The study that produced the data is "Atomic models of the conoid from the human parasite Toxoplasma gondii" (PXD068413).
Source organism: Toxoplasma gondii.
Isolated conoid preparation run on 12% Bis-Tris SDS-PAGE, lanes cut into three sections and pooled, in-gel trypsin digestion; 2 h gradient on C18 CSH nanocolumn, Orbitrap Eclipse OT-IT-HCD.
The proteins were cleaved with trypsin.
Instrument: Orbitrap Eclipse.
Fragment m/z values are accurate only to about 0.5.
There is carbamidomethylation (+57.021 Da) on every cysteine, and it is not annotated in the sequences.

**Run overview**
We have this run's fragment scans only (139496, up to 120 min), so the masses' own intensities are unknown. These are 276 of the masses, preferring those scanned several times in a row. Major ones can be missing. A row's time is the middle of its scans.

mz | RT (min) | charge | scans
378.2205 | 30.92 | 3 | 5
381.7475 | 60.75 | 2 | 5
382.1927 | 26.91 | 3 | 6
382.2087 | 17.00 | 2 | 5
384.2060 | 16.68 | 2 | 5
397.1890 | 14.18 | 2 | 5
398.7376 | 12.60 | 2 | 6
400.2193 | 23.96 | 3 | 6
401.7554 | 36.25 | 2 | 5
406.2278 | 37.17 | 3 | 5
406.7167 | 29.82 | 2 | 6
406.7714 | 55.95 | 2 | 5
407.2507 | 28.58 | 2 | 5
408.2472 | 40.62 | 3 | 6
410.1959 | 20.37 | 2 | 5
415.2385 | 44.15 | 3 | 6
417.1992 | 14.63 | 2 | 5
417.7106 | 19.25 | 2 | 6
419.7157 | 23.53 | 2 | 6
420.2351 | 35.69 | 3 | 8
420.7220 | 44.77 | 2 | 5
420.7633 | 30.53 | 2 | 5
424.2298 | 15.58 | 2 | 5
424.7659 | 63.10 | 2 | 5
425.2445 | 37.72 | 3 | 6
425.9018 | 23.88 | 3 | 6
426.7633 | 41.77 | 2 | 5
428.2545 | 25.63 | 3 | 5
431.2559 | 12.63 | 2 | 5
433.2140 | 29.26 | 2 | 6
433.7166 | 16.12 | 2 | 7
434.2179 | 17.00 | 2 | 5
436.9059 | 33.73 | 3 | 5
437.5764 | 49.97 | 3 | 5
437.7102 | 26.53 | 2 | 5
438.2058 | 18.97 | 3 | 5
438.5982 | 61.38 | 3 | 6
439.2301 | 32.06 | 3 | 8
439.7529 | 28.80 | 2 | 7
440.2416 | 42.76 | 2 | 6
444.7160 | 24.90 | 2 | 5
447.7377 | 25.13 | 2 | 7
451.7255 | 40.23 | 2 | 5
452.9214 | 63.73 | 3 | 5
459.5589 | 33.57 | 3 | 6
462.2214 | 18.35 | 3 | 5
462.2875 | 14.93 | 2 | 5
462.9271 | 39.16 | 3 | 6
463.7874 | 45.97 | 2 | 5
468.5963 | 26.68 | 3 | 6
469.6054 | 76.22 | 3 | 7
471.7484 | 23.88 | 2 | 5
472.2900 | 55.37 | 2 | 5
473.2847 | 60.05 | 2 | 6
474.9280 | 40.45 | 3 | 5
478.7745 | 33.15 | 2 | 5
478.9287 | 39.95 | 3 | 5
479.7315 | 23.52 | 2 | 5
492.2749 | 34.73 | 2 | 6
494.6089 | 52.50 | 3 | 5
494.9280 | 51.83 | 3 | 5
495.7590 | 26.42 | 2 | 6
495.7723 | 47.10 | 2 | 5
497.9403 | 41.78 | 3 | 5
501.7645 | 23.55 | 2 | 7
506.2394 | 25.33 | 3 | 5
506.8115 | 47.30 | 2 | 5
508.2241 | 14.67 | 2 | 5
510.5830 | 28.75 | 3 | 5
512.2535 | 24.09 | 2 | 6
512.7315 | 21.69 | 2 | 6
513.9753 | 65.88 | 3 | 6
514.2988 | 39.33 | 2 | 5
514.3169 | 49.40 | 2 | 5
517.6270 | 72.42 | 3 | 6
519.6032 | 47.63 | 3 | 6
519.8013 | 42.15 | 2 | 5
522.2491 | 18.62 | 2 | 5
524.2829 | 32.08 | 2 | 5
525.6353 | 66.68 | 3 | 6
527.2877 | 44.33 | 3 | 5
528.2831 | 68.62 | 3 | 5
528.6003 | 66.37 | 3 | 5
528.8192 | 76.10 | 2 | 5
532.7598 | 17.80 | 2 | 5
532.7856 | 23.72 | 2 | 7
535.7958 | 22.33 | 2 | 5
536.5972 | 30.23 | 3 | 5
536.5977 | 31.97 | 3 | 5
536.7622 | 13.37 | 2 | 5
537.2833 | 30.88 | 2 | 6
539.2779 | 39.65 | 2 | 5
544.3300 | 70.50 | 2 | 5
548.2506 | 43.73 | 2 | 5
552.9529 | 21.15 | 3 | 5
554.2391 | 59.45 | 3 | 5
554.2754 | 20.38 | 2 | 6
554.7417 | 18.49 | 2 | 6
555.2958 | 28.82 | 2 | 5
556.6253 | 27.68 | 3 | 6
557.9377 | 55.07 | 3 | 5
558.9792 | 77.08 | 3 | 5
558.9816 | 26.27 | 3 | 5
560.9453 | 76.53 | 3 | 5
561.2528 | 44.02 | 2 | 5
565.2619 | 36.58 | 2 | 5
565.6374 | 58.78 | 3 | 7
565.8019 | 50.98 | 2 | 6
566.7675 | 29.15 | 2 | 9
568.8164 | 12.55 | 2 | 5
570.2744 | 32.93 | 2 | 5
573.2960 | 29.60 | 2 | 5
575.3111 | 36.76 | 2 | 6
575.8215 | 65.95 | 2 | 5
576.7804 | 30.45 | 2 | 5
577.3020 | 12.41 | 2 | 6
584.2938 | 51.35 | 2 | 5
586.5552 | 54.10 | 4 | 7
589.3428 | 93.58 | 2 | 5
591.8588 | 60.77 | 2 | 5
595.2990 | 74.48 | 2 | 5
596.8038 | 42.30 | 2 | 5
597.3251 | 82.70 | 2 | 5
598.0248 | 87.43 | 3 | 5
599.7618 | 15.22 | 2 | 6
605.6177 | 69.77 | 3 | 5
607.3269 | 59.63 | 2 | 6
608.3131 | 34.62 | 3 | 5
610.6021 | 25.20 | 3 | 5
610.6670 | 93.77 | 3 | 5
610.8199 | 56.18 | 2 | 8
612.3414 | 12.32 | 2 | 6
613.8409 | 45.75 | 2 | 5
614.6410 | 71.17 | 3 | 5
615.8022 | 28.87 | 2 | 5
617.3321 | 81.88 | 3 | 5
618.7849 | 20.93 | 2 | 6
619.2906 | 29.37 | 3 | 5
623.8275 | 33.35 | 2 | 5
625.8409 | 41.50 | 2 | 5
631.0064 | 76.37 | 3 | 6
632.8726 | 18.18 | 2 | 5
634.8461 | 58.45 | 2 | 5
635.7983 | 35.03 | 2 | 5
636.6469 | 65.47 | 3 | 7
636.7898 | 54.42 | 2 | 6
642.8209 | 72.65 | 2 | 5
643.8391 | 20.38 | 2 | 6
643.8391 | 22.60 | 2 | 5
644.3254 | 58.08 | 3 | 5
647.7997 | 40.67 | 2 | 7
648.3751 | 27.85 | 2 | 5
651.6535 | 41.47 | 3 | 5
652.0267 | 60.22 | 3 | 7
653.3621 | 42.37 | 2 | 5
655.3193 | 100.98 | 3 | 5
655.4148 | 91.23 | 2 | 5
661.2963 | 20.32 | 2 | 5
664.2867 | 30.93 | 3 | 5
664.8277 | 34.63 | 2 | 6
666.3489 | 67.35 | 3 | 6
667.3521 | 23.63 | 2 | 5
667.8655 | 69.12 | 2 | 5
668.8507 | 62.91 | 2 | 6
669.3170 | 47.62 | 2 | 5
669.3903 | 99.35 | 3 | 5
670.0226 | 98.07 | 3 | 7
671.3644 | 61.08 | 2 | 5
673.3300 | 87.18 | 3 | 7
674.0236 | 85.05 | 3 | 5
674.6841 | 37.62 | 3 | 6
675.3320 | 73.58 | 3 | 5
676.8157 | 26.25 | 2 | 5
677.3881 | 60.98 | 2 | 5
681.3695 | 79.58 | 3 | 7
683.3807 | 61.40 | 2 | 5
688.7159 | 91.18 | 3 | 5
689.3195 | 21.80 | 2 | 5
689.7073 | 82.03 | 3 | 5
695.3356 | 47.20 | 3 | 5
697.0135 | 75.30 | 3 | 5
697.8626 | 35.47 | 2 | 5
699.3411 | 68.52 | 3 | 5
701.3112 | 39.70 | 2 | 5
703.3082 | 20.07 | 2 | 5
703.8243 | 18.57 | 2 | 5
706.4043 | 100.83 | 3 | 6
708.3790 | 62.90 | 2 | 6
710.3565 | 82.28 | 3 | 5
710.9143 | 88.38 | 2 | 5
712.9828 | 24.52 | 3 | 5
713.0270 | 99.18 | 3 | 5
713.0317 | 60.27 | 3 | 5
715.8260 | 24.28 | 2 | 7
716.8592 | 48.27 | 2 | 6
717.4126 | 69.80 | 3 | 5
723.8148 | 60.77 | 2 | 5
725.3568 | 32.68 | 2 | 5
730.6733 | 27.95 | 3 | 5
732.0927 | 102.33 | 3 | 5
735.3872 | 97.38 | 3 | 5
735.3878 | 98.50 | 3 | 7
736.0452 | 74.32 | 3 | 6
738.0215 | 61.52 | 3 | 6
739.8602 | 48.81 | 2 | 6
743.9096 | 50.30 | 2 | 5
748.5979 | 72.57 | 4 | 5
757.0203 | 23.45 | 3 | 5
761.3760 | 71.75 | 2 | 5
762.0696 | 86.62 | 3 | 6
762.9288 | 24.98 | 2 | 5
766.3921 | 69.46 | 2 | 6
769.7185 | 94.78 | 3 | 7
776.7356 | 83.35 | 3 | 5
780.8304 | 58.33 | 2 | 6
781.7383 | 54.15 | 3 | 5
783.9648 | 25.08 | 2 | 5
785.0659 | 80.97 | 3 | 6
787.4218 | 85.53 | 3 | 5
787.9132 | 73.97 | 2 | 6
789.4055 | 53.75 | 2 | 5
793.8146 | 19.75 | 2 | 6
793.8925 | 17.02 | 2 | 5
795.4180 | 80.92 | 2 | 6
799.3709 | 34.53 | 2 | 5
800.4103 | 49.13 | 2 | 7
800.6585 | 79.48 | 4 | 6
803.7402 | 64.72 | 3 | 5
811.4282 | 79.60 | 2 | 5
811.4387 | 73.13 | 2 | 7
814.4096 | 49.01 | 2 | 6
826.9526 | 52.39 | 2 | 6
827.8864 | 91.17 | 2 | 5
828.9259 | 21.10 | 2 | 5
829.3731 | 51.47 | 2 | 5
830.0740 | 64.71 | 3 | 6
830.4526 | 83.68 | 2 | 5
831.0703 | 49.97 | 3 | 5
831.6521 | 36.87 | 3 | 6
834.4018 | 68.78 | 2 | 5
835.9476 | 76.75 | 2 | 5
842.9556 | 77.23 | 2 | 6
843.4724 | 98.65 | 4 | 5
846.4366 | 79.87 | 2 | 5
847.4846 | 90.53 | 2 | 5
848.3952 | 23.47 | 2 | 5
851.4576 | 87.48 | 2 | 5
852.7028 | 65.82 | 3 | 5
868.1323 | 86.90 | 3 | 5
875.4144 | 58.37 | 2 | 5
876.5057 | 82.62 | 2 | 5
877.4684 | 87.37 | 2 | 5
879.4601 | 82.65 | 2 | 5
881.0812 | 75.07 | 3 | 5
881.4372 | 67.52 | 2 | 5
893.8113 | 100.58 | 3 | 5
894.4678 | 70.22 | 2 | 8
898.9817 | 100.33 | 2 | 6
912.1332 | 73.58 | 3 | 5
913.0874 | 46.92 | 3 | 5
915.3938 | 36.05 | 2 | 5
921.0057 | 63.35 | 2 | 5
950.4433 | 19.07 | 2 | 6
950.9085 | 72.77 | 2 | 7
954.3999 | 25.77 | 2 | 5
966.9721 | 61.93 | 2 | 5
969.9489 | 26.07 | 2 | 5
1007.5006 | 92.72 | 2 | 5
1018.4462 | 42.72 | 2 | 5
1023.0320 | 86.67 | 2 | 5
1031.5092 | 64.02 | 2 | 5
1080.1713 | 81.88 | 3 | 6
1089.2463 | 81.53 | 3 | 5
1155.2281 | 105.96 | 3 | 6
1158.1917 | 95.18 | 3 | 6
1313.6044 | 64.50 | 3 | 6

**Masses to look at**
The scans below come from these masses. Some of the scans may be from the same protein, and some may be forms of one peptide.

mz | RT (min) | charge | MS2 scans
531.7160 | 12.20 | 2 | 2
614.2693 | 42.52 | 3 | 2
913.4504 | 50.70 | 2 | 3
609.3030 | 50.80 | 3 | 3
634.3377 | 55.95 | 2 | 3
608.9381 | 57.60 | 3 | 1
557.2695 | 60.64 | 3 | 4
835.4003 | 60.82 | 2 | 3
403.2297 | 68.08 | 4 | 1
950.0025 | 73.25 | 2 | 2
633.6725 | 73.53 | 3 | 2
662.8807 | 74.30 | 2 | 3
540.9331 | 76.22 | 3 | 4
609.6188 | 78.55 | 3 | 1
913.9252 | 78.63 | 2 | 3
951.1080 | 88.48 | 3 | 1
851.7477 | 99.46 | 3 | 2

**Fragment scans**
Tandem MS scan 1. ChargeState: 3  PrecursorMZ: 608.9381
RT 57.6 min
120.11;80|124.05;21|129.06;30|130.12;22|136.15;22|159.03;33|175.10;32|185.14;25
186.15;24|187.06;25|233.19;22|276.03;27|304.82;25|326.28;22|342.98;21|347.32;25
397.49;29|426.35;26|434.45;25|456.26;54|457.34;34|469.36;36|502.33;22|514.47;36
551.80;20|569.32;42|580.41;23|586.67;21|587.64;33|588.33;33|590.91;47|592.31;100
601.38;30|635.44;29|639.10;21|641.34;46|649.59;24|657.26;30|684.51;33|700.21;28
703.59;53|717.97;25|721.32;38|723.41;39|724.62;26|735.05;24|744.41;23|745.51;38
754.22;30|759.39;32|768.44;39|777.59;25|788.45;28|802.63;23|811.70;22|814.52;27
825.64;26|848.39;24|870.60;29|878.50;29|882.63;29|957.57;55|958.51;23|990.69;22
Possible peptides:
1) M[+15.9949]HGHELFSFMGTVCR | 0.99
From: Uncharacterized protein (TGME49_266630, A0A125YLZ6)
Ions assigned: y1 = 175.10, y5 = 592.31, y6 = 723.41, y8 = 957.57, y13^3+ = 514.47, b5^2+ = 304.82, b6 = 721.32, b9^2+ = 551.80, b8-18^2+ = 469.36, immonium F = 120.11, y8 M+1 = 958.51

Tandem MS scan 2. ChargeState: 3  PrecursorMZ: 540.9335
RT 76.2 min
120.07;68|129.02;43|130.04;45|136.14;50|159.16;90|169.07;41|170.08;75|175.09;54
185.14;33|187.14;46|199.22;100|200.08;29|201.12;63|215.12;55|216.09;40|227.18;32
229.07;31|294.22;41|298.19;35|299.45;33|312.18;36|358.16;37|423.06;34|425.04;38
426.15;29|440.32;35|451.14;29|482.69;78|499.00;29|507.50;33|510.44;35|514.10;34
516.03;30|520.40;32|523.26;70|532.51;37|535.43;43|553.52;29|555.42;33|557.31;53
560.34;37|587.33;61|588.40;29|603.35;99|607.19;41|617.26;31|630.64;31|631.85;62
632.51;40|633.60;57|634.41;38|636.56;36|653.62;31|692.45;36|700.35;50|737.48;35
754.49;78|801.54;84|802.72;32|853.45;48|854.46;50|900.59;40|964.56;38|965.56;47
Possible peptides:
1) WEDLLYTLM[+15.9949]QHR | 0.99
From: Uncharacterized protein (TGME49_266630, A0A125YLZ6)
Ions assigned: y1 = 175.09, y2 = 312.18, y3 = 440.32, y4 = 587.33, y5 = 700.35, y6 = 801.54, y7 = 964.56, y7^2+ = 482.69, y10^2+ = 653.62, y2-18 or y4^2+ = 294.22, immonium Y = 136.14, immonium W = 159.16, y4 M+1 = 588.40, y6 M+1 = 802.72

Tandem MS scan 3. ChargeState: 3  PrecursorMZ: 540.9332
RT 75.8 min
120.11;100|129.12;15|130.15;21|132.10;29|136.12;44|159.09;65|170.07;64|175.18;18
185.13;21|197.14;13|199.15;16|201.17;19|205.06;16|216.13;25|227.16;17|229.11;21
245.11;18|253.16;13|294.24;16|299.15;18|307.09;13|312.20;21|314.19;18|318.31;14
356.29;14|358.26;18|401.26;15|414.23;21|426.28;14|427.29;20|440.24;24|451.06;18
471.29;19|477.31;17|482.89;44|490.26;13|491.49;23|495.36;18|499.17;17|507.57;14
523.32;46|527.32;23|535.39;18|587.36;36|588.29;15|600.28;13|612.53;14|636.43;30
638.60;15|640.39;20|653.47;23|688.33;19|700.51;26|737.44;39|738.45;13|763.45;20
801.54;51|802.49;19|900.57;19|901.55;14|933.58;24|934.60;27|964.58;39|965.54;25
The same precursor as scan 2 and at about the same time. Shared peaks include that scan's y2, y3, y4, y5, y6, y7, y7^2+ and y10^2+.
Possible peptides:
1) WEDLLYTLM[+15.9949]QHR | 0.99
From: Uncharacterized protein (TGME49_266630, A0A125YLZ6)
Ions assigned: y1 = 175.18, y2 = 312.20, y3 = 440.24, y4 = 587.36, y5 = 700.51, y6 = 801.54, y6^2+ = 401.26, y7 = 964.58, y7^2+ = 482.89, y10^2+ = 653.47, y2-18 or y4^2+ = 294.24, immonium Y = 136.12, immonium W = 159.09, y4 M+1 = 588.29, y7 M+1 = 965.54

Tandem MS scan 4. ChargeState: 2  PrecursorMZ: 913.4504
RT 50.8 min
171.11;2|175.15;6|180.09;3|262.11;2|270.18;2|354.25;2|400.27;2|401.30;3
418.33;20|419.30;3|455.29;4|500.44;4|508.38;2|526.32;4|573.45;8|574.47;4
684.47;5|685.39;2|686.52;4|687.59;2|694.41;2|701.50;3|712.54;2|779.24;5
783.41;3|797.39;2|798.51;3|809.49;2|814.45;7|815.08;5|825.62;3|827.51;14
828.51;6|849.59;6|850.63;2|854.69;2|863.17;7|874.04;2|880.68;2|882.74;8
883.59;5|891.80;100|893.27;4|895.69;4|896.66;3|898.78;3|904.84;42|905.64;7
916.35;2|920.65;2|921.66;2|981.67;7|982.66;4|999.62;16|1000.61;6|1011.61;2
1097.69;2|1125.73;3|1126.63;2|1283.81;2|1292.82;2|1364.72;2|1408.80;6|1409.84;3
Possible peptides:
1) TPAGQAWDALNPADSRR | 0.99
From: Uncharacterized protein (TGME49_266630, A0A125YLZ6)
Ions assigned: y1 = 175.15, y3 = 418.33, y6 = 701.50, y9 = 999.62, y9^2+ = 500.44, y12^2+ = 686.52, y15^2+ = 814.45, y16^2+ = 863.17, b3 = 270.18, b5 = 455.29, b6 = 526.32, b7 = 712.54, b8 = 827.51, b10 = 1011.61, b11 = 1125.73, b14 = 1408.80, y3-18 = 400.27, y3-17 = 401.30, y7-17 = 798.51, y9-18 = 981.67, b7-18 = 694.41, precursor-18^2+ = 904.84, y3 M+1 = 419.30, b8 M+1 = 828.51, y9 M+1 = 1000.61, b11 M+1 = 1126.63, b14 M+1 = 1409.84

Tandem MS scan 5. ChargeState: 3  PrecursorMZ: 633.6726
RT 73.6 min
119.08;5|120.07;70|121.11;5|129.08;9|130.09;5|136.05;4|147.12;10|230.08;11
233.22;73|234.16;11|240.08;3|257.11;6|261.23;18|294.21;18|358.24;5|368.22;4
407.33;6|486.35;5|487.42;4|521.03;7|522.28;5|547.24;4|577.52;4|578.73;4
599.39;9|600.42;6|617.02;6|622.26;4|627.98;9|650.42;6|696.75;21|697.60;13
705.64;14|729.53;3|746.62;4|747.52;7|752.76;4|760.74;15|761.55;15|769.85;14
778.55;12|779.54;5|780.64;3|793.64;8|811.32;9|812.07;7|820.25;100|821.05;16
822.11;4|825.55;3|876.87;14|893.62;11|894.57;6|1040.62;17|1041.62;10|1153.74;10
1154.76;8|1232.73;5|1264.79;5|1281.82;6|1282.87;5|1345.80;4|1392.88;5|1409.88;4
Possible peptides:
1) FITQQQLFDKQDIFK | 0.99
From: Uncharacterized protein (TGME49_266630, A0A125YLZ6)
Ions assigned: y1 = 147.12, y2 = 294.21, y3 = 407.33, y4 = 522.28, y5 = 650.42, y6 = 778.55, y7 = 893.62, y8 = 1040.62, y8^2+ = 521.03, y9 = 1153.74, y9^2+ = 577.52, y10 = 1281.82, y11 = 1409.88, y11^2+ = 705.64, y12^2+ = 769.85, y13^2+ = 820.25, b2 = 261.23, y1-18 = 129.08, b10-17 = 1232.73, a2 = 233.22, y14^2+ or b14^2+ = 876.87, precursor-18^3+ = 627.98, immonium F = 120.07, y6 M+1 = 779.54, y7 M+1 = 894.57, y8 M+1 = 1041.62, y9 M+1 = 1154.76, y10 M+1 = 1282.87

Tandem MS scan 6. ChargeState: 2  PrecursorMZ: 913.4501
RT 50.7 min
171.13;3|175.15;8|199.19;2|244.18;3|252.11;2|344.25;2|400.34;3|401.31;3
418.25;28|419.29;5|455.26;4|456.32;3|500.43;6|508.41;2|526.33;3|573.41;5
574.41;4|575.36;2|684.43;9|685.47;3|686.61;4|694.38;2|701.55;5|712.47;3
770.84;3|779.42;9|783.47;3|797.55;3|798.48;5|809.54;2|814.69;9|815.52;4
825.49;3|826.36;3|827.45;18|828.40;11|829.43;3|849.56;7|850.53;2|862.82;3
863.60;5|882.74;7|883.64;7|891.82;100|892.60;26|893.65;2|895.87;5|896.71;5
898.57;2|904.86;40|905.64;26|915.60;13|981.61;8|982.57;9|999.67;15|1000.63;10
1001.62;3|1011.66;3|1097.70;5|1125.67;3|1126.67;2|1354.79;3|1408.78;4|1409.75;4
The same precursor as scan 4 and at about the same time. The peaks in common include that scan's b14, y1, y3, y6, y9, y9^2+, y12^2+ and y15^2+.
Possible peptides:
1) TPAGQAWDALNPADSRR | 0.99
From: Uncharacterized protein (TGME49_266630, A0A125YLZ6)
Ions assigned: y1 = 175.15, y3 = 418.25, y6 = 701.55, y9 = 999.67, y9^2+ = 500.43, y12^2+ = 686.61, y15^2+ = 814.69, b2 = 199.19, b5 = 455.26, b6 = 526.33, b7 = 712.47, b8 = 827.45, b9 = 898.57, b10 = 1011.66, b11 = 1125.67, b14 = 1408.78, y3-18 = 400.34, y3-17 = 401.31, y7-18 = 797.55, y7-17 = 798.48, y9-18 = 981.61, y9-17 = 982.57, y12-17 = 1354.79, b3-18 = 252.11, b6-18 = 508.41, b7-18 = 694.38, b8-18 = 809.54, a2 = 171.13, a7 or y6-17 = 684.43, precursor-18^2+ = 904.86, y3 M+1 = 419.29, b8 M+1 = 828.40, y9 M+1 = 1000.63, b11 M+1 = 1126.67, b14 M+1 = 1409.75

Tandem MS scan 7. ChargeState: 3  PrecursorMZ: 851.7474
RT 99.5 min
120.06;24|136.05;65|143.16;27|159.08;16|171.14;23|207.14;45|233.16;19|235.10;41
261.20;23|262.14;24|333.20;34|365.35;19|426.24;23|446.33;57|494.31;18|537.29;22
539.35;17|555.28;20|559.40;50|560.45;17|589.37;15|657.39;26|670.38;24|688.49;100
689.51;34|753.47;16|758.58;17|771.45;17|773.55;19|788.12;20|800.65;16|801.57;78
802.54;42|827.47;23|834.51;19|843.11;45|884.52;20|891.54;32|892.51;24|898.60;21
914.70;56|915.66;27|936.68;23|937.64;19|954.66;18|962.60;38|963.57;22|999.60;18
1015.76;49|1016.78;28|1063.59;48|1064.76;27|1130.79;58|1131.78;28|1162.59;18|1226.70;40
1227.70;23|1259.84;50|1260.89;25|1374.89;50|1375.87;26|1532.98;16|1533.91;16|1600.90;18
Possible peptides:
1) AYIGTALTYPYLYTASM[+15.9949]YEAFK | 0.90
From: Uncharacterized protein (TGME49_266630, A0A125YLZ6)
Ions assigned: y3 = 365.35, y4 = 494.31, y5 = 657.39, y7 = 891.54, y7^2+ = 446.33, y8 = 962.60, y9 = 1063.59, y10 = 1226.70, y11^2+ = 670.38, y13^2+ = 800.65, b2 = 235.10, b9 = 954.66, b20^2+ = 1130.79, y17-18^2+ = 1015.76, b6-18 = 559.40, b8-18 = 773.55, b9-18 = 936.68, a2 = 207.14, immonium F = 120.06, immonium Y = 136.05, b6-18 M+1 = 560.45, y8 M+1 = 963.57, y9 M+1 = 1064.76, y10 M+1 = 1227.70

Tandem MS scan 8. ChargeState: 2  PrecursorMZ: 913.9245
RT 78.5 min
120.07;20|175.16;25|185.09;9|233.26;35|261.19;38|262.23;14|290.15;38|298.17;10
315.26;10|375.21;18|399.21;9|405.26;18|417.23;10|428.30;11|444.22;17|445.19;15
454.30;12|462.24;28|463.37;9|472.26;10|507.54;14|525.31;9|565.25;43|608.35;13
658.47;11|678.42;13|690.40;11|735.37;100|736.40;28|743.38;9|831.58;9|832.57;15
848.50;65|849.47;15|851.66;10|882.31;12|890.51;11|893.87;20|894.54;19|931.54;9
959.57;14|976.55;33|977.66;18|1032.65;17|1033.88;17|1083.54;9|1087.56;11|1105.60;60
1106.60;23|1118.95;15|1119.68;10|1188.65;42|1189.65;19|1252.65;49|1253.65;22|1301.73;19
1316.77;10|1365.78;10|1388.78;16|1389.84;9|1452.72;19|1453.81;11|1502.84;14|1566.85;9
Possible peptides:
1) LFNSLM[+15.9949]EQLGLCDDR | 0.99
From: Uncharacterized protein (TGME49_266630, A0A125YLZ6)
Ions assigned: y1 = 175.16, y2 = 290.15, y3 = 405.26, y4 = 565.25, y5 = 678.42, y6 = 735.37, y7 = 848.50, y8 = 976.55, y9 = 1105.60, y10 = 1252.65, y11 = 1365.78, y12 = 1452.72, y13 = 1566.85, b2 = 261.19, b3 = 375.21, b4 = 462.24, y9-18 = 1087.56, b4-18 = 444.22, a2 = 233.26, immonium F = 120.07, b4 M+1 = 463.37, y6 M+1 = 736.40, y7 M+1 = 849.47, y8 M+1 = 977.66, y9 M+1 = 1106.60, y10 M+1 = 1253.65, y12 M+1 = 1453.81

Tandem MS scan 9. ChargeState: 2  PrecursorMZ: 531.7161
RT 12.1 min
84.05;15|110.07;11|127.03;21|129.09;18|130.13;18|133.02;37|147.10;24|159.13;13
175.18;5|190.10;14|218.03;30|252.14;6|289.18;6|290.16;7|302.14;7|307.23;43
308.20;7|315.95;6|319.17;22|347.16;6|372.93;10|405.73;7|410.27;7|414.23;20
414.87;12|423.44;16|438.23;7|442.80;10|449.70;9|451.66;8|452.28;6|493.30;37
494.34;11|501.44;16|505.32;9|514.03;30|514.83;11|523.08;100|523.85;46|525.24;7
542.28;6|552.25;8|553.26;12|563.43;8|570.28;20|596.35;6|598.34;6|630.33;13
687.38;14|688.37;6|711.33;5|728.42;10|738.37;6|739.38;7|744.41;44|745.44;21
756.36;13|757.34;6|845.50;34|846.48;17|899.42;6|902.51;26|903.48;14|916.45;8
Possible peptides:
1) CGTGGHWCK | 0.99
From: Uncharacterized protein (TGME49_266630, A0A125YLZ6)
Ions assigned: y1 = 147.10, y2 = 307.23, y3 = 493.30, y4 = 630.33, y4^2+ = 315.95, y5 = 687.38, y6 = 744.41, y6^2+ = 372.93, y7 = 845.50, y7^2+ = 423.44, y8 = 902.51, b2 = 218.03, b3 = 319.17, b6 = 570.28, b7 = 756.36, b8 = 916.45, y1-18 = 129.09, y2-18 = 289.18, y2-17 = 290.16, b3-17 = 302.14, b6-18 = 552.25, b7-18 = 738.37, b7-17 = 739.38, a1 = 133.02, a2 = 190.10, a6 = 542.28, precursor-18^2+ = 523.08, immonium H = 110.07, immonium W = 159.13, y3 M+1 = 494.34, y5 M+1 = 688.37, y6 M+1 = 745.44, b7 M+1 = 757.34, y7 M+1 = 846.48, y8 M+1 = 903.48

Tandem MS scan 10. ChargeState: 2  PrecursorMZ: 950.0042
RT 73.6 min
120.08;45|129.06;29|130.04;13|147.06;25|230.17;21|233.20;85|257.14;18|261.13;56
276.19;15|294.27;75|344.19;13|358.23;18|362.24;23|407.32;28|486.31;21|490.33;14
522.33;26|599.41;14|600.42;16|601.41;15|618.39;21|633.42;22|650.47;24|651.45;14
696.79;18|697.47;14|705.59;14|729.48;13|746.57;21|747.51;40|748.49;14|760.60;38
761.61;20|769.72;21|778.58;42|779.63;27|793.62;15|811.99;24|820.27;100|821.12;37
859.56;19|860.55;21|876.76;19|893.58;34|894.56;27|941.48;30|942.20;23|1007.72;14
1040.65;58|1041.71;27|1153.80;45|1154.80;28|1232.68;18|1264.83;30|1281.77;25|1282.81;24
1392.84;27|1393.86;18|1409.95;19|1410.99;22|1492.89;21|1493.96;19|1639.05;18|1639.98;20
Same neutral mass as scan 5, in a different charge state and at about the same time. The peaks in common include that scan's y7, y8, y9, y10, y11, y11^2+, y12^2+ and y13^2+.
Possible peptides:
1) FITQQQLFDKQDIFK | 0.99
From: Uncharacterized protein (TGME49_266630, A0A125YLZ6)
Ions assigned: y1 = 147.06, y2 = 294.27, y3 = 407.32, y4 = 522.33, y5 = 650.47, y6 = 778.58, y7 = 893.58, y8 = 1040.65, y9 = 1153.80, y10 = 1281.77, y11 = 1409.95, y11^2+ = 705.59, y12^2+ = 769.72, y13 = 1639.05, y13^2+ = 820.27, y14^2+ = 876.76, b2 = 261.13, b3 = 362.24, b4 = 490.33, b5 = 618.39, b6 = 746.57, b7 = 859.56, b12 = 1492.89, y2-18 = 276.19, y5-17 = 633.42, y10-17 = 1264.83, y11-17 = 1392.84, b3-18 = 344.19, b5-18 = 600.42, b6-17 = 729.48, b10-17 = 1232.68, a2 = 233.20, y12-18^2+ or y6-18 = 760.60, precursor-18^2+ = 941.48, y6 M+1 = 779.63, y8 M+1 = 1041.71, y9 M+1 = 1154.80, y10 M+1 = 1282.81, y11-17 M+1 = 1393.86, b12 M+1 = 1493.96, y13 M+1 = 1639.98

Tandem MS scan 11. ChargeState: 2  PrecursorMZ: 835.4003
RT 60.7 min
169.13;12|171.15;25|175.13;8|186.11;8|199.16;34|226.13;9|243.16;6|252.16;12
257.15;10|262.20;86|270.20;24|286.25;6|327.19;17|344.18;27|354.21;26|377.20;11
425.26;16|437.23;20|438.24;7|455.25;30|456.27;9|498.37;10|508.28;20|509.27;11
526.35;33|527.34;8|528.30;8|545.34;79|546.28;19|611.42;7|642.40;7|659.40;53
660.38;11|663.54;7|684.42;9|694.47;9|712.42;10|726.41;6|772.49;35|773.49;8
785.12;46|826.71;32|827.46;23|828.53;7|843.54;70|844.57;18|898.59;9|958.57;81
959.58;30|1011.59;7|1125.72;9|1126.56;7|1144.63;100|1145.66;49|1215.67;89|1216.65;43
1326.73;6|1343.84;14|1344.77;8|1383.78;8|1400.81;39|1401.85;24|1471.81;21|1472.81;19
Against scan 6, this peptide measures about 156.10 Da lighter. Recurring here: that scan's b2, b5, b6, b7, b9, b10, b11 and y1. Shifted by that mass: scan 6's y3 to 262.20 (y2 here), y6 to 545.34 (y5 here), y9 to 843.54 (y8 here).
Possible peptides:
1) TPAGQAWDALNPADSR | 0.99
From: Uncharacterized protein (TGME49_266630, A0A125YLZ6)
Ions assigned: y1 = 175.13, y2 = 262.20, y3 = 377.20, y5 = 545.34, y6 = 659.40, y7 = 772.49, y8 = 843.54, y9 = 958.57, y10 = 1144.63, y11 = 1215.67, y12 = 1343.84, y13 = 1400.81, y14 = 1471.81, y15^2+ = 785.12, b2 = 199.16, b3 = 270.20, b4 = 327.19, b5 = 455.25, b6 = 526.35, b7 = 712.42, b9 = 898.59, b10 = 1011.59, b11 = 1125.72, y6-17 = 642.40, y12-17 = 1326.73, y12-18^2+ = 663.54, y13-17 = 1383.78, b3-18 = 252.16, b5-18 = 437.23, b6-18 = 508.28, b7-18 = 694.47, a2 = 171.15, a6 = 498.37, a7 = 684.42, precursor-18^2+ = 826.71, b5 M+1 = 456.27, y5 M+1 = 546.28, y6 M+1 = 660.38, y7 M+1 = 773.49, y8 M+1 = 844.57, y9 M+1 = 959.58, y10 M+1 = 1145.66, y11 M+1 = 1216.65, y12 M+1 = 1344.77, y13 M+1 = 1401.85, y14 M+1 = 1472.81

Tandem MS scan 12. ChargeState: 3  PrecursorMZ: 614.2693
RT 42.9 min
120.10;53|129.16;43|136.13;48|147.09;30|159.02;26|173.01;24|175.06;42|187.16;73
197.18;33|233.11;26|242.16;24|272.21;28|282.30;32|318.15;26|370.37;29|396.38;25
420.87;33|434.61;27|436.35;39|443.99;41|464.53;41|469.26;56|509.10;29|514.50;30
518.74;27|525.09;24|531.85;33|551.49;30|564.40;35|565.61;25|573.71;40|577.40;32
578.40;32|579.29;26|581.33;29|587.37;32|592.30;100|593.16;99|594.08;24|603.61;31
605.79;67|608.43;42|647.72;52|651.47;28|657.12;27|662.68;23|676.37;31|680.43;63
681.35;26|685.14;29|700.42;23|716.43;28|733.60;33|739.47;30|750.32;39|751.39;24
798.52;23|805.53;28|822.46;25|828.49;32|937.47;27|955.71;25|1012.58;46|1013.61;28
Against scan 1, this peptide measures about 15.99 Da heavier. The peaks in common include scan 1's y1 and y5. Shifted by that mass: scan 1's y6 to 739.47.
Possible peptides:
1) M[+15.9949]HGHELFSFM[+15.9949]GTVCR | 0.99
From: Uncharacterized protein (TGME49_266630, A0A125YLZ6)
Ions assigned: y1 = 175.06, y5 = 592.30, y6 = 739.47, y6^2+ = 370.37, y7^2+ = 443.99, y12^2+ = 750.32, b11^3+ = 436.35, y2-17 = 318.15, b8-18 = 937.47, b7^2+ or y7-18^2+ = 434.61, immonium F = 120.10

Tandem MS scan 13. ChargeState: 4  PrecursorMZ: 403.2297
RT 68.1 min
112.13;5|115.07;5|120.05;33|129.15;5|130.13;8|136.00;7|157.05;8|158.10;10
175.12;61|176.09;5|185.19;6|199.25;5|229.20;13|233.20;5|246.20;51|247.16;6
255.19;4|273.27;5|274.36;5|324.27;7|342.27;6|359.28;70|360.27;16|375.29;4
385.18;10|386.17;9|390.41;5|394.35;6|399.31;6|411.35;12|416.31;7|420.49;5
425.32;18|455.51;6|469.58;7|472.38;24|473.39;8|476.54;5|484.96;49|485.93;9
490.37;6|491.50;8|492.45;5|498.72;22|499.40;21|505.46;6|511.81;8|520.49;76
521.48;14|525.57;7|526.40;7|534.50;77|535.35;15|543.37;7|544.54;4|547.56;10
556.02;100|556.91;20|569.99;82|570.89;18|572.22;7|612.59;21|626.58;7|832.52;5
Possible peptides:
1) ERFRPYFAALLAR | 0.99
From: Uncharacterized protein (TGME49_266630, A0A125YLZ6)
Ions assigned: y1 = 175.12, y2 = 246.20, y3 = 359.28, y4 = 472.38, y5 = 543.37, b6^2+ = 425.32, b7^2+ = 498.72, b8^2+ = 534.50, b9^2+ = 569.99, b10^2+ = 626.58, y1-18 = 157.05, y1-17 = 158.10, y2-17 = 229.20, y3-17 = 342.27, immonium F = 120.05, immonium Y = 136.00, y3 M+1 = 360.27, y4 M+1 = 473.39

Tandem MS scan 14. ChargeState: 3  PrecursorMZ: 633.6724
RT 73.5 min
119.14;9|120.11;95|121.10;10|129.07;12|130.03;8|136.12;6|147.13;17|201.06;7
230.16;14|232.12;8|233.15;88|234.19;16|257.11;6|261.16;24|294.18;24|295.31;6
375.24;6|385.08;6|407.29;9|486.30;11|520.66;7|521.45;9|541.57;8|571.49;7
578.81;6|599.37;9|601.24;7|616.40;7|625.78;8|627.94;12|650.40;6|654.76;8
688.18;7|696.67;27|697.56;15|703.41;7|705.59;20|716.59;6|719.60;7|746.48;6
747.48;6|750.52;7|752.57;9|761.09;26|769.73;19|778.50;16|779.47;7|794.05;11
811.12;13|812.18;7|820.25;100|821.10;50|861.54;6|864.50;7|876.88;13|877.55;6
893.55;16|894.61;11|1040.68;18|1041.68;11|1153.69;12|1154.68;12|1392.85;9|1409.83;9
Same precursor as scan 5 and at about the same time. Shared peaks include that scan's y6, y7, y8, y9, y11, y11^2+, y12^2+ and y13^2+.
Possible peptides:
1) FITQQQLFDKQDIFK | 0.99
From: Uncharacterized protein (TGME49_266630, A0A125YLZ6)
Ions assigned: y1 = 147.13, y2 = 294.18, y3 = 407.29, y5 = 650.40, y6 = 778.50, y7 = 893.55, y8 = 1040.68, y9 = 1153.69, y11 = 1409.83, y11^2+ = 705.59, y12^2+ = 769.73, y13^2+ = 820.25, b2 = 261.16, b6 = 746.48, y1-18 = 129.07, y13-18^2+ = 811.12, b10-18^2+ = 616.40, a2 = 233.15, b14^2+ or y14^2+ = 876.88, precursor-18^3+ = 627.94, immonium F = 120.11, y6 M+1 = 779.47, y7 M+1 = 894.61, y8 M+1 = 1041.68

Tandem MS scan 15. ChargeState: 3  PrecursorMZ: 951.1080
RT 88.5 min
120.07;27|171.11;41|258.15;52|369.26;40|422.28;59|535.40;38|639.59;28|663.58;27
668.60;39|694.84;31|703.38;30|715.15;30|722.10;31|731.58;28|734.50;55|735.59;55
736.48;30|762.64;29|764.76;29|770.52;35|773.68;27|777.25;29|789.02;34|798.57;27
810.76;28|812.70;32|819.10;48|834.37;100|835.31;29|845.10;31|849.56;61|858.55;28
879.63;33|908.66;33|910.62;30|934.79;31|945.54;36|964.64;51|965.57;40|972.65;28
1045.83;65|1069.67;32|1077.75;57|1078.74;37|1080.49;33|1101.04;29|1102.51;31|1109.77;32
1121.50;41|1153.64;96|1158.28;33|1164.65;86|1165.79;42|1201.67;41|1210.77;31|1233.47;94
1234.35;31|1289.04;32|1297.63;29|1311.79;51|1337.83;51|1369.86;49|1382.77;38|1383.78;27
Possible peptides:
1) LGSECSQFYLHM[+15.9949]AFSLDDAQLFQK | 0.99
From: Uncharacterized protein (TGME49_266630, A0A125YLZ6)
Ions assigned: y3 = 422.28, y4 = 535.40, y5 = 663.58, y6 = 734.50, y7 = 849.56, y8 = 964.64, y9 = 1077.75, y10 = 1164.65, y11 = 1311.79, y12 = 1382.77, y14^2+ = 834.37, y17^2+ = 1045.83, y18^2+ = 1109.77, y20^2+ = 1233.47, y21^2+ = 1297.63, y23^2+ = 1369.86, b2 = 171.11, b3 = 258.15, b12^2+ = 735.59, b22^2+ = 1289.04, b4-18 = 369.26, precursor-18^3+ = 945.54, immonium F = 120.07, y8 M+1 = 965.57, y9 M+1 = 1078.74, y10 M+1 = 1165.79, y12 M+1 = 1383.78

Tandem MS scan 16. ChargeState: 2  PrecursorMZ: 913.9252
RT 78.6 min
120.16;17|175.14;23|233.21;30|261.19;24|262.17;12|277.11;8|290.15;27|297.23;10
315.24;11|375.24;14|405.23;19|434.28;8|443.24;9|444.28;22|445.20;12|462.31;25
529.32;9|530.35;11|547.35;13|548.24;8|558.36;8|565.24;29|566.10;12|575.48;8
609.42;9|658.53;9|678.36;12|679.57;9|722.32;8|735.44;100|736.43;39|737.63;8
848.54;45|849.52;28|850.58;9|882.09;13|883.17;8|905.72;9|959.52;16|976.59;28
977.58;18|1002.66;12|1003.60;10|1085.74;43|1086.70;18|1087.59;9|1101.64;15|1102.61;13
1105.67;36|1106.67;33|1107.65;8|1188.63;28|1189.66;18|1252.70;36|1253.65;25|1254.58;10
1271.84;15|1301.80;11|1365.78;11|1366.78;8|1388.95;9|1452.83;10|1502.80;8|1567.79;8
The same precursor as scan 8 and at about the same time. Recurring here: that scan's y5, y6, y7, y8, y9, y10, y11 and y12.
Possible peptides:
1) LFNSLM[+15.9949]EQLGLCDDR | 0.99
From: Uncharacterized protein (TGME49_266630, A0A125YLZ6)
Ions assigned: y1 = 175.14, y2 = 290.15, y3 = 405.23, y4 = 565.24, y5 = 678.36, y6 = 735.44, y7 = 848.54, y8 = 976.59, y9 = 1105.67, y10 = 1252.70, y11 = 1365.78, y12 = 1452.83, b2 = 261.19, b3 = 375.24, b4 = 462.31, b5 = 575.48, b6 = 722.32, y8-17 = 959.52, b4-18 = 444.28, b5-17 = 558.36, a2 = 233.21, a4 = 434.28, a5 or y4-18 = 547.35, immonium F = 120.16, y4 M+1 = 566.10, y6 M+1 = 736.43, y7 M+1 = 849.52, y8 M+1 = 977.58, y10 M+1 = 1253.65, y11 M+1 = 1366.78

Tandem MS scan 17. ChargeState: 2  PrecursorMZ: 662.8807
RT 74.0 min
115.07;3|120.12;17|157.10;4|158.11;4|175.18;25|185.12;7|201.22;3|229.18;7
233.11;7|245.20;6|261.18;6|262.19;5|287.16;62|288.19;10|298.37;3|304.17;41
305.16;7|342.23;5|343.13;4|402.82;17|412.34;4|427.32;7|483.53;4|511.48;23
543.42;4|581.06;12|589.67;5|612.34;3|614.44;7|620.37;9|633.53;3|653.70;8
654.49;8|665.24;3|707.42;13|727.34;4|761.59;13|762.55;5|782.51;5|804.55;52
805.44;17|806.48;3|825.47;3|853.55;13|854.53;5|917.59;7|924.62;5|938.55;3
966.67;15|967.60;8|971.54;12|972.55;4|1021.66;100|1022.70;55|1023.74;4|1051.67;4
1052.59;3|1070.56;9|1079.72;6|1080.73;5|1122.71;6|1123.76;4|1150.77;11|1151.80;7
Possible peptides:
1) FRPYFAALLAR | 0.99
From: Uncharacterized protein (TGME49_266630, A0A125YLZ6)
Ions assigned: y1 = 175.18, y5 = 543.42, y6 = 614.44, y7 = 761.59, y8 = 924.62, y9 = 1021.66, y9^2+ = 511.48, b2 = 304.17, b6 = 782.51, b7 = 853.55, b8 = 966.67, b9 = 1079.72, b10 = 1150.77, y1-17 = 158.11, y2-17 = 229.18, y3-17 = 342.23, b2-17 = 287.16, a9 = 1051.67, a10 = 1122.71, y7 M+1 = 762.55, b7 M+1 = 854.53, b8 M+1 = 967.60, y9 M+1 = 1022.70, b9 M+1 = 1080.73, b10 M+1 = 1151.80

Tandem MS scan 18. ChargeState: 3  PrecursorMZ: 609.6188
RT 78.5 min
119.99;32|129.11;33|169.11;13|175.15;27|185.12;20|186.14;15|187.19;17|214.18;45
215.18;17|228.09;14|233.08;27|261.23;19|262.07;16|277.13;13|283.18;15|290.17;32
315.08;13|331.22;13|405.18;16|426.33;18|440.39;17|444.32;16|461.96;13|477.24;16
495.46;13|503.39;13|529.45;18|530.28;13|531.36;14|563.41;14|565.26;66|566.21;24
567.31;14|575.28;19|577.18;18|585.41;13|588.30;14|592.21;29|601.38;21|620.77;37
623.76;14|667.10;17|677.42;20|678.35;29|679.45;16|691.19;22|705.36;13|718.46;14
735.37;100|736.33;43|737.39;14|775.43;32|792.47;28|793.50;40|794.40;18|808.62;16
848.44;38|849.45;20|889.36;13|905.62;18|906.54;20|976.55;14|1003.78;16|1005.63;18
The same neutral mass as scan 8, at another charge and at about the same time. The peaks in common include scan 8's y1, y2, y3, y4, y5, y6, y7 and y8.
Possible peptides:
1) LFNSLM[+15.9949]EQLGLCDDR | 0.99
From: Uncharacterized protein (TGME49_266630, A0A125YLZ6)
Ions assigned: y1 = 175.15, y2 = 290.17, y3 = 405.18, y4 = 565.26, y4^2+ = 283.18, y5 = 678.35, y6 = 735.37, y7 = 848.44, y8 = 976.55, b2 = 261.23, b7^2+ = 426.33, b4-18 = 444.32, b6-17 = 705.36, b5 or b10^2+ = 575.28, immonium F = 119.99, y4 M+1 = 566.21, y5 M+1 = 679.45, y6 M+1 = 736.33, y7 M+1 = 849.45

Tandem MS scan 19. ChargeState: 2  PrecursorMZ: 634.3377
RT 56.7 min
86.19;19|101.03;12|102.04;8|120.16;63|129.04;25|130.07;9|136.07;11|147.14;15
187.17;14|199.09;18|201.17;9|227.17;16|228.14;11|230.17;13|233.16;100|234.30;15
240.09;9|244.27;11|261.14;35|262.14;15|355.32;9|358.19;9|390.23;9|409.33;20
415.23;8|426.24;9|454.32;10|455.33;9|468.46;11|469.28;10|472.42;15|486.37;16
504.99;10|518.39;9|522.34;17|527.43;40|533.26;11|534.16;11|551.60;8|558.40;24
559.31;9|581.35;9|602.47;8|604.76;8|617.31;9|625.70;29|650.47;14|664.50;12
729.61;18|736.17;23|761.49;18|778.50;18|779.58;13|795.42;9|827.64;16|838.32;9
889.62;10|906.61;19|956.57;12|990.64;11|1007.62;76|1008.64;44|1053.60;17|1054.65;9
Compared with scan 10, the neutral mass is about 631.33 Da lighter. Recurring here: that scan's b2 and y1. Shifted by that mass: that scan's y8 to 409.33 (y3 here), y9 to 522.34 (y4 here), y10 to 650.47 (y5 here), y11 to 778.50 (y6 here), y13 to 1007.62 (y8 here).
Possible peptides:
1) FITQQQLFDK | 0.99
From: Uncharacterized protein (TGME49_266630, A0A125YLZ6)
Ions assigned: y1 = 147.14, y3 = 409.33, y4 = 522.34, y5 = 650.47, y6 = 778.50, y7 = 906.61, y8 = 1007.62, b2 = 261.14, y6-17 = 761.49, b4-18 = 472.42, a2 = 233.16, precursor-18^2+ = 625.70, immonium L/I = 86.19, y8 M+1 = 1008.64

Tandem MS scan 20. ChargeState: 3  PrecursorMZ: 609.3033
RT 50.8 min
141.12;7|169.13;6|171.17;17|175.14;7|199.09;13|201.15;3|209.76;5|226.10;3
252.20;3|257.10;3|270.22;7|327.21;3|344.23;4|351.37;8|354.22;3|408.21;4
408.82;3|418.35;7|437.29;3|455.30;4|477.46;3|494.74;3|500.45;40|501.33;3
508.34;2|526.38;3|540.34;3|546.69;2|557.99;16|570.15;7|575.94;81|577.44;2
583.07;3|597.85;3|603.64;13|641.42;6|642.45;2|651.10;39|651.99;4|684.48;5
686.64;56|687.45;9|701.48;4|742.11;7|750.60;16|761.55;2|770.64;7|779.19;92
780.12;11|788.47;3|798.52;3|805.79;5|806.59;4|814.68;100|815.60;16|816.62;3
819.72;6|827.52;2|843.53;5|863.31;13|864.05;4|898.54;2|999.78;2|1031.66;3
Same neutral mass as scan 4, at another charge and at about the same time. The peaks in common include scan 4's b8, y1, y3, y6, y9^2+, y12^2+, y15^2+ and y16^2+.
Possible peptides:
1) TPAGQAWDALNPADSRR | 0.99
From: Uncharacterized protein (TGME49_266630, A0A125YLZ6)
Ions assigned: y1 = 175.14, y3 = 418.35, y6 = 701.48, y9^2+ = 500.45, y10^2+ = 557.99, y11^2+ = 651.10, y12^2+ = 686.64, y13^2+ = 750.60, y14^2+ = 779.19, y15^2+ = 814.68, y16^2+ = 863.31, y16^3+ = 575.94, b2 = 199.09, b3 = 270.22, b4 = 327.21, b5 = 455.30, b6 = 526.38, b8 = 827.52, b9 = 898.54, b3-18 = 252.20, b5-18 = 437.29, b6-18 = 508.34, a2 = 171.17, precursor-18^3+ = 603.64

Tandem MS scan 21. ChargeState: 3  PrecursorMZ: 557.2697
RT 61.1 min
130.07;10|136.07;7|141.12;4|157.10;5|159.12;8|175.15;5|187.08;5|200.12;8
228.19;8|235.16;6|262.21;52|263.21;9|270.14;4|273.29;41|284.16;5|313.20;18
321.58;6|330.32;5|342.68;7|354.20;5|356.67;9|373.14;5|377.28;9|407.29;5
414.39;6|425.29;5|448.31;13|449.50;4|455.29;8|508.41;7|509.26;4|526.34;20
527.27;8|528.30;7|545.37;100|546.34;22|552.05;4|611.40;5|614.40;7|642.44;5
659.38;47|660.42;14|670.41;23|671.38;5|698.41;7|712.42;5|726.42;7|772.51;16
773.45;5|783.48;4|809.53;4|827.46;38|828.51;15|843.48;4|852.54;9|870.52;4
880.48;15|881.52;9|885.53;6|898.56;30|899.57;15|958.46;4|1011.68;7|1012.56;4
Same neutral mass as scan 11, at another charge and at about the same time. The peaks in common include scan 11's y1, y2, y3, y5, y6, y7, y8 and y9.
Possible peptides:
1) TPAGQAWDALNPADSR | 0.99
From: Uncharacterized protein (TGME49_266630, A0A125YLZ6)
Ions assigned: y1 = 175.15, y2 = 262.21, y3 = 377.28, y4 = 448.31, y5 = 545.37, y5^2+ = 273.29, y6 = 659.38, y6^2+ = 330.32, y7 = 772.51, y8 = 843.48, y9 = 958.46, b3 = 270.14, b5 = 455.29, b6 = 526.34, b7 = 712.42, b8 = 827.46, b9 = 898.56, b10 = 1011.68, b6-18 = 508.41, b9-18 = 880.48, immonium W = 159.12, y4 M+1 = 449.50, b6 M+1 = 527.27, y5 M+1 = 546.34, y6 M+1 = 660.42, y7 M+1 = 773.45, b8 M+1 = 828.51, b9-18 M+1 = 881.52, b9 M+1 = 899.57, b10 M+1 = 1012.56

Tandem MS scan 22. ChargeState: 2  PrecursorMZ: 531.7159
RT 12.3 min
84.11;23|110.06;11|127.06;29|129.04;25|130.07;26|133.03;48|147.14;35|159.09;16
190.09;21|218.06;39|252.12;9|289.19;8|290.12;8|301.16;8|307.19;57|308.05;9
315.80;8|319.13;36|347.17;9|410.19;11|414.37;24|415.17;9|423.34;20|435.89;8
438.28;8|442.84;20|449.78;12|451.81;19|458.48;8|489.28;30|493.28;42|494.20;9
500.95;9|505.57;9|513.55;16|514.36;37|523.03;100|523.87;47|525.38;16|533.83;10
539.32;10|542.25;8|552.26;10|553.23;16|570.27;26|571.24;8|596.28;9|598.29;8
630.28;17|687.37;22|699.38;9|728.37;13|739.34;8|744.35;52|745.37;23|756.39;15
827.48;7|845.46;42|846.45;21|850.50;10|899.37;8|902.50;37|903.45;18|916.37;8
Same precursor as scan 9 and at about the same time. Recurring here: that scan's y3, y4, y4^2+, y5, y6, y7, y7^2+ and y8.
Possible peptides:
1) CGTGGHWCK | 0.99
From: Uncharacterized protein (TGME49_266630, A0A125YLZ6)
Ions assigned: y1 = 147.14, y2 = 307.19, y3 = 493.28, y4 = 630.28, y4^2+ = 315.80, y5 = 687.37, y6 = 744.35, y7 = 845.46, y7^2+ = 423.34, y8 = 902.50, y8^2+ = 451.81, b2 = 218.06, b3 = 319.13, b6 = 570.27, b7 = 756.39, b8 = 916.37, y2-18 = 289.19, y7-18 = 827.48, b3-18 = 301.16, b6-18 = 552.26, b7-17 = 739.34, b8-17 = 899.37, a1 = 133.03, a2 = 190.09, a6 = 542.25, a7 = 728.37, precursor-18^2+ = 523.03, immonium H = 110.06, immonium W = 159.09, y3 M+1 = 494.20, b6 M+1 = 571.24, y6 M+1 = 745.37, y7 M+1 = 846.45, y8 M+1 = 903.45

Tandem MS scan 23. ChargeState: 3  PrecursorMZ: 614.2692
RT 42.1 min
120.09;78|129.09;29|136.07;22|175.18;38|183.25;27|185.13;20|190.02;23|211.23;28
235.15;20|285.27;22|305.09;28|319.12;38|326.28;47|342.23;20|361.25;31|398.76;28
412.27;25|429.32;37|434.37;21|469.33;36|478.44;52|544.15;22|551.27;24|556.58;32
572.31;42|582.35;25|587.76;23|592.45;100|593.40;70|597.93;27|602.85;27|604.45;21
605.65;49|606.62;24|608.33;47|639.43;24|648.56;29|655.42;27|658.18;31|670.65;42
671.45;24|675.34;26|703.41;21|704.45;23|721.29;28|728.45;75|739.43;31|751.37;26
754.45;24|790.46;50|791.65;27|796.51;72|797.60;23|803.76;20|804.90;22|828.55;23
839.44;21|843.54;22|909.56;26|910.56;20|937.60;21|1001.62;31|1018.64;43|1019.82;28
Same precursor as scan 12. Shared peaks include scan 12's y1, y5 and y6.
Possible peptides:
1) M[+15.9949]HGHELFSFM[+15.9949]GTVCR | 0.99
From: Uncharacterized protein (TGME49_266630, A0A125YLZ6)
Ions assigned: y1 = 175.18, y3 = 434.37, y5 = 592.45, y6 = 739.43, b2 = 285.27, b3 = 342.23, b5 = 608.33, b6^2+ = 361.25, b8^2+ = 478.44, b12^2+ = 704.45, b14^3+ = 556.58, b6-18 = 703.41, b6 or y6-18 = 721.29, immonium F = 120.09

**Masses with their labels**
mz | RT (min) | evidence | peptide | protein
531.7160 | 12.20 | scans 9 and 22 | CGTGGHWCK | Uncharacterized protein (A0A125YLZ6)
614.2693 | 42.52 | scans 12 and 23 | M[+15.9949]HGHELFSFM[+15.9949]GTVCR | Uncharacterized protein (A0A125YLZ6)
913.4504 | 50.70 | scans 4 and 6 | TPAGQAWDALNPADSRR | Uncharacterized protein (A0A125YLZ6)
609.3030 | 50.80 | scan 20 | TPAGQAWDALNPADSRR | Uncharacterized protein (A0A125YLZ6)
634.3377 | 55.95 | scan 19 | FITQQQLFDK | Uncharacterized protein (A0A125YLZ6)
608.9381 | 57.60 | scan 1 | M[+15.9949]HGHELFSFMGTVCR | Uncharacterized protein (A0A125YLZ6)
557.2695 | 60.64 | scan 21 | TPAGQAWDALNPADSR | Uncharacterized protein (A0A125YLZ6)
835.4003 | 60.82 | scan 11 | TPAGQAWDALNPADSR | Uncharacterized protein (A0A125YLZ6)
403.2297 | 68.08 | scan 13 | ERFRPYFAALLAR | Uncharacterized protein (A0A125YLZ6)
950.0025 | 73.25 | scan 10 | FITQQQLFDKQDIFK | Uncharacterized protein (A0A125YLZ6)
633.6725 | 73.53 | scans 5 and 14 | FITQQQLFDKQDIFK | Uncharacterized protein (A0A125YLZ6)
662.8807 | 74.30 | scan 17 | FRPYFAALLAR | Uncharacterized protein (A0A125YLZ6)
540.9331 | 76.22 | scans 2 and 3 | WEDLLYTLM[+15.9949]QHR | Uncharacterized protein (A0A125YLZ6)
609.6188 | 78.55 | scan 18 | LFNSLM[+15.9949]EQLGLCDDR | Uncharacterized protein (A0A125YLZ6)
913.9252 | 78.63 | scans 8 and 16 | LFNSLM[+15.9949]EQLGLCDDR | Uncharacterized protein (A0A125YLZ6)
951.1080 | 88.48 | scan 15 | LGSECSQFYLHM[+15.9949]AFSLDDAQLFQK | Uncharacterized protein (A0A125YLZ6)
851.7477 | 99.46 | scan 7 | AYIGTALTYPYLYTASM[+15.9949]YEAFK | Uncharacterized protein (A0A125YLZ6)

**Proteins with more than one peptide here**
- Scans 1, 2, 3, 4, 5, 6, 7, 8, 9, 10, 11, 12, 13, 14, 15, 16, 17, 18, 19, 20, 21, 22 and 23: 12 peptides of Uncharacterized protein (TGME49_266630, A0A125YLZ6). These scans cover residues 329-350, 355-371 and 381-483 of its 582 residues.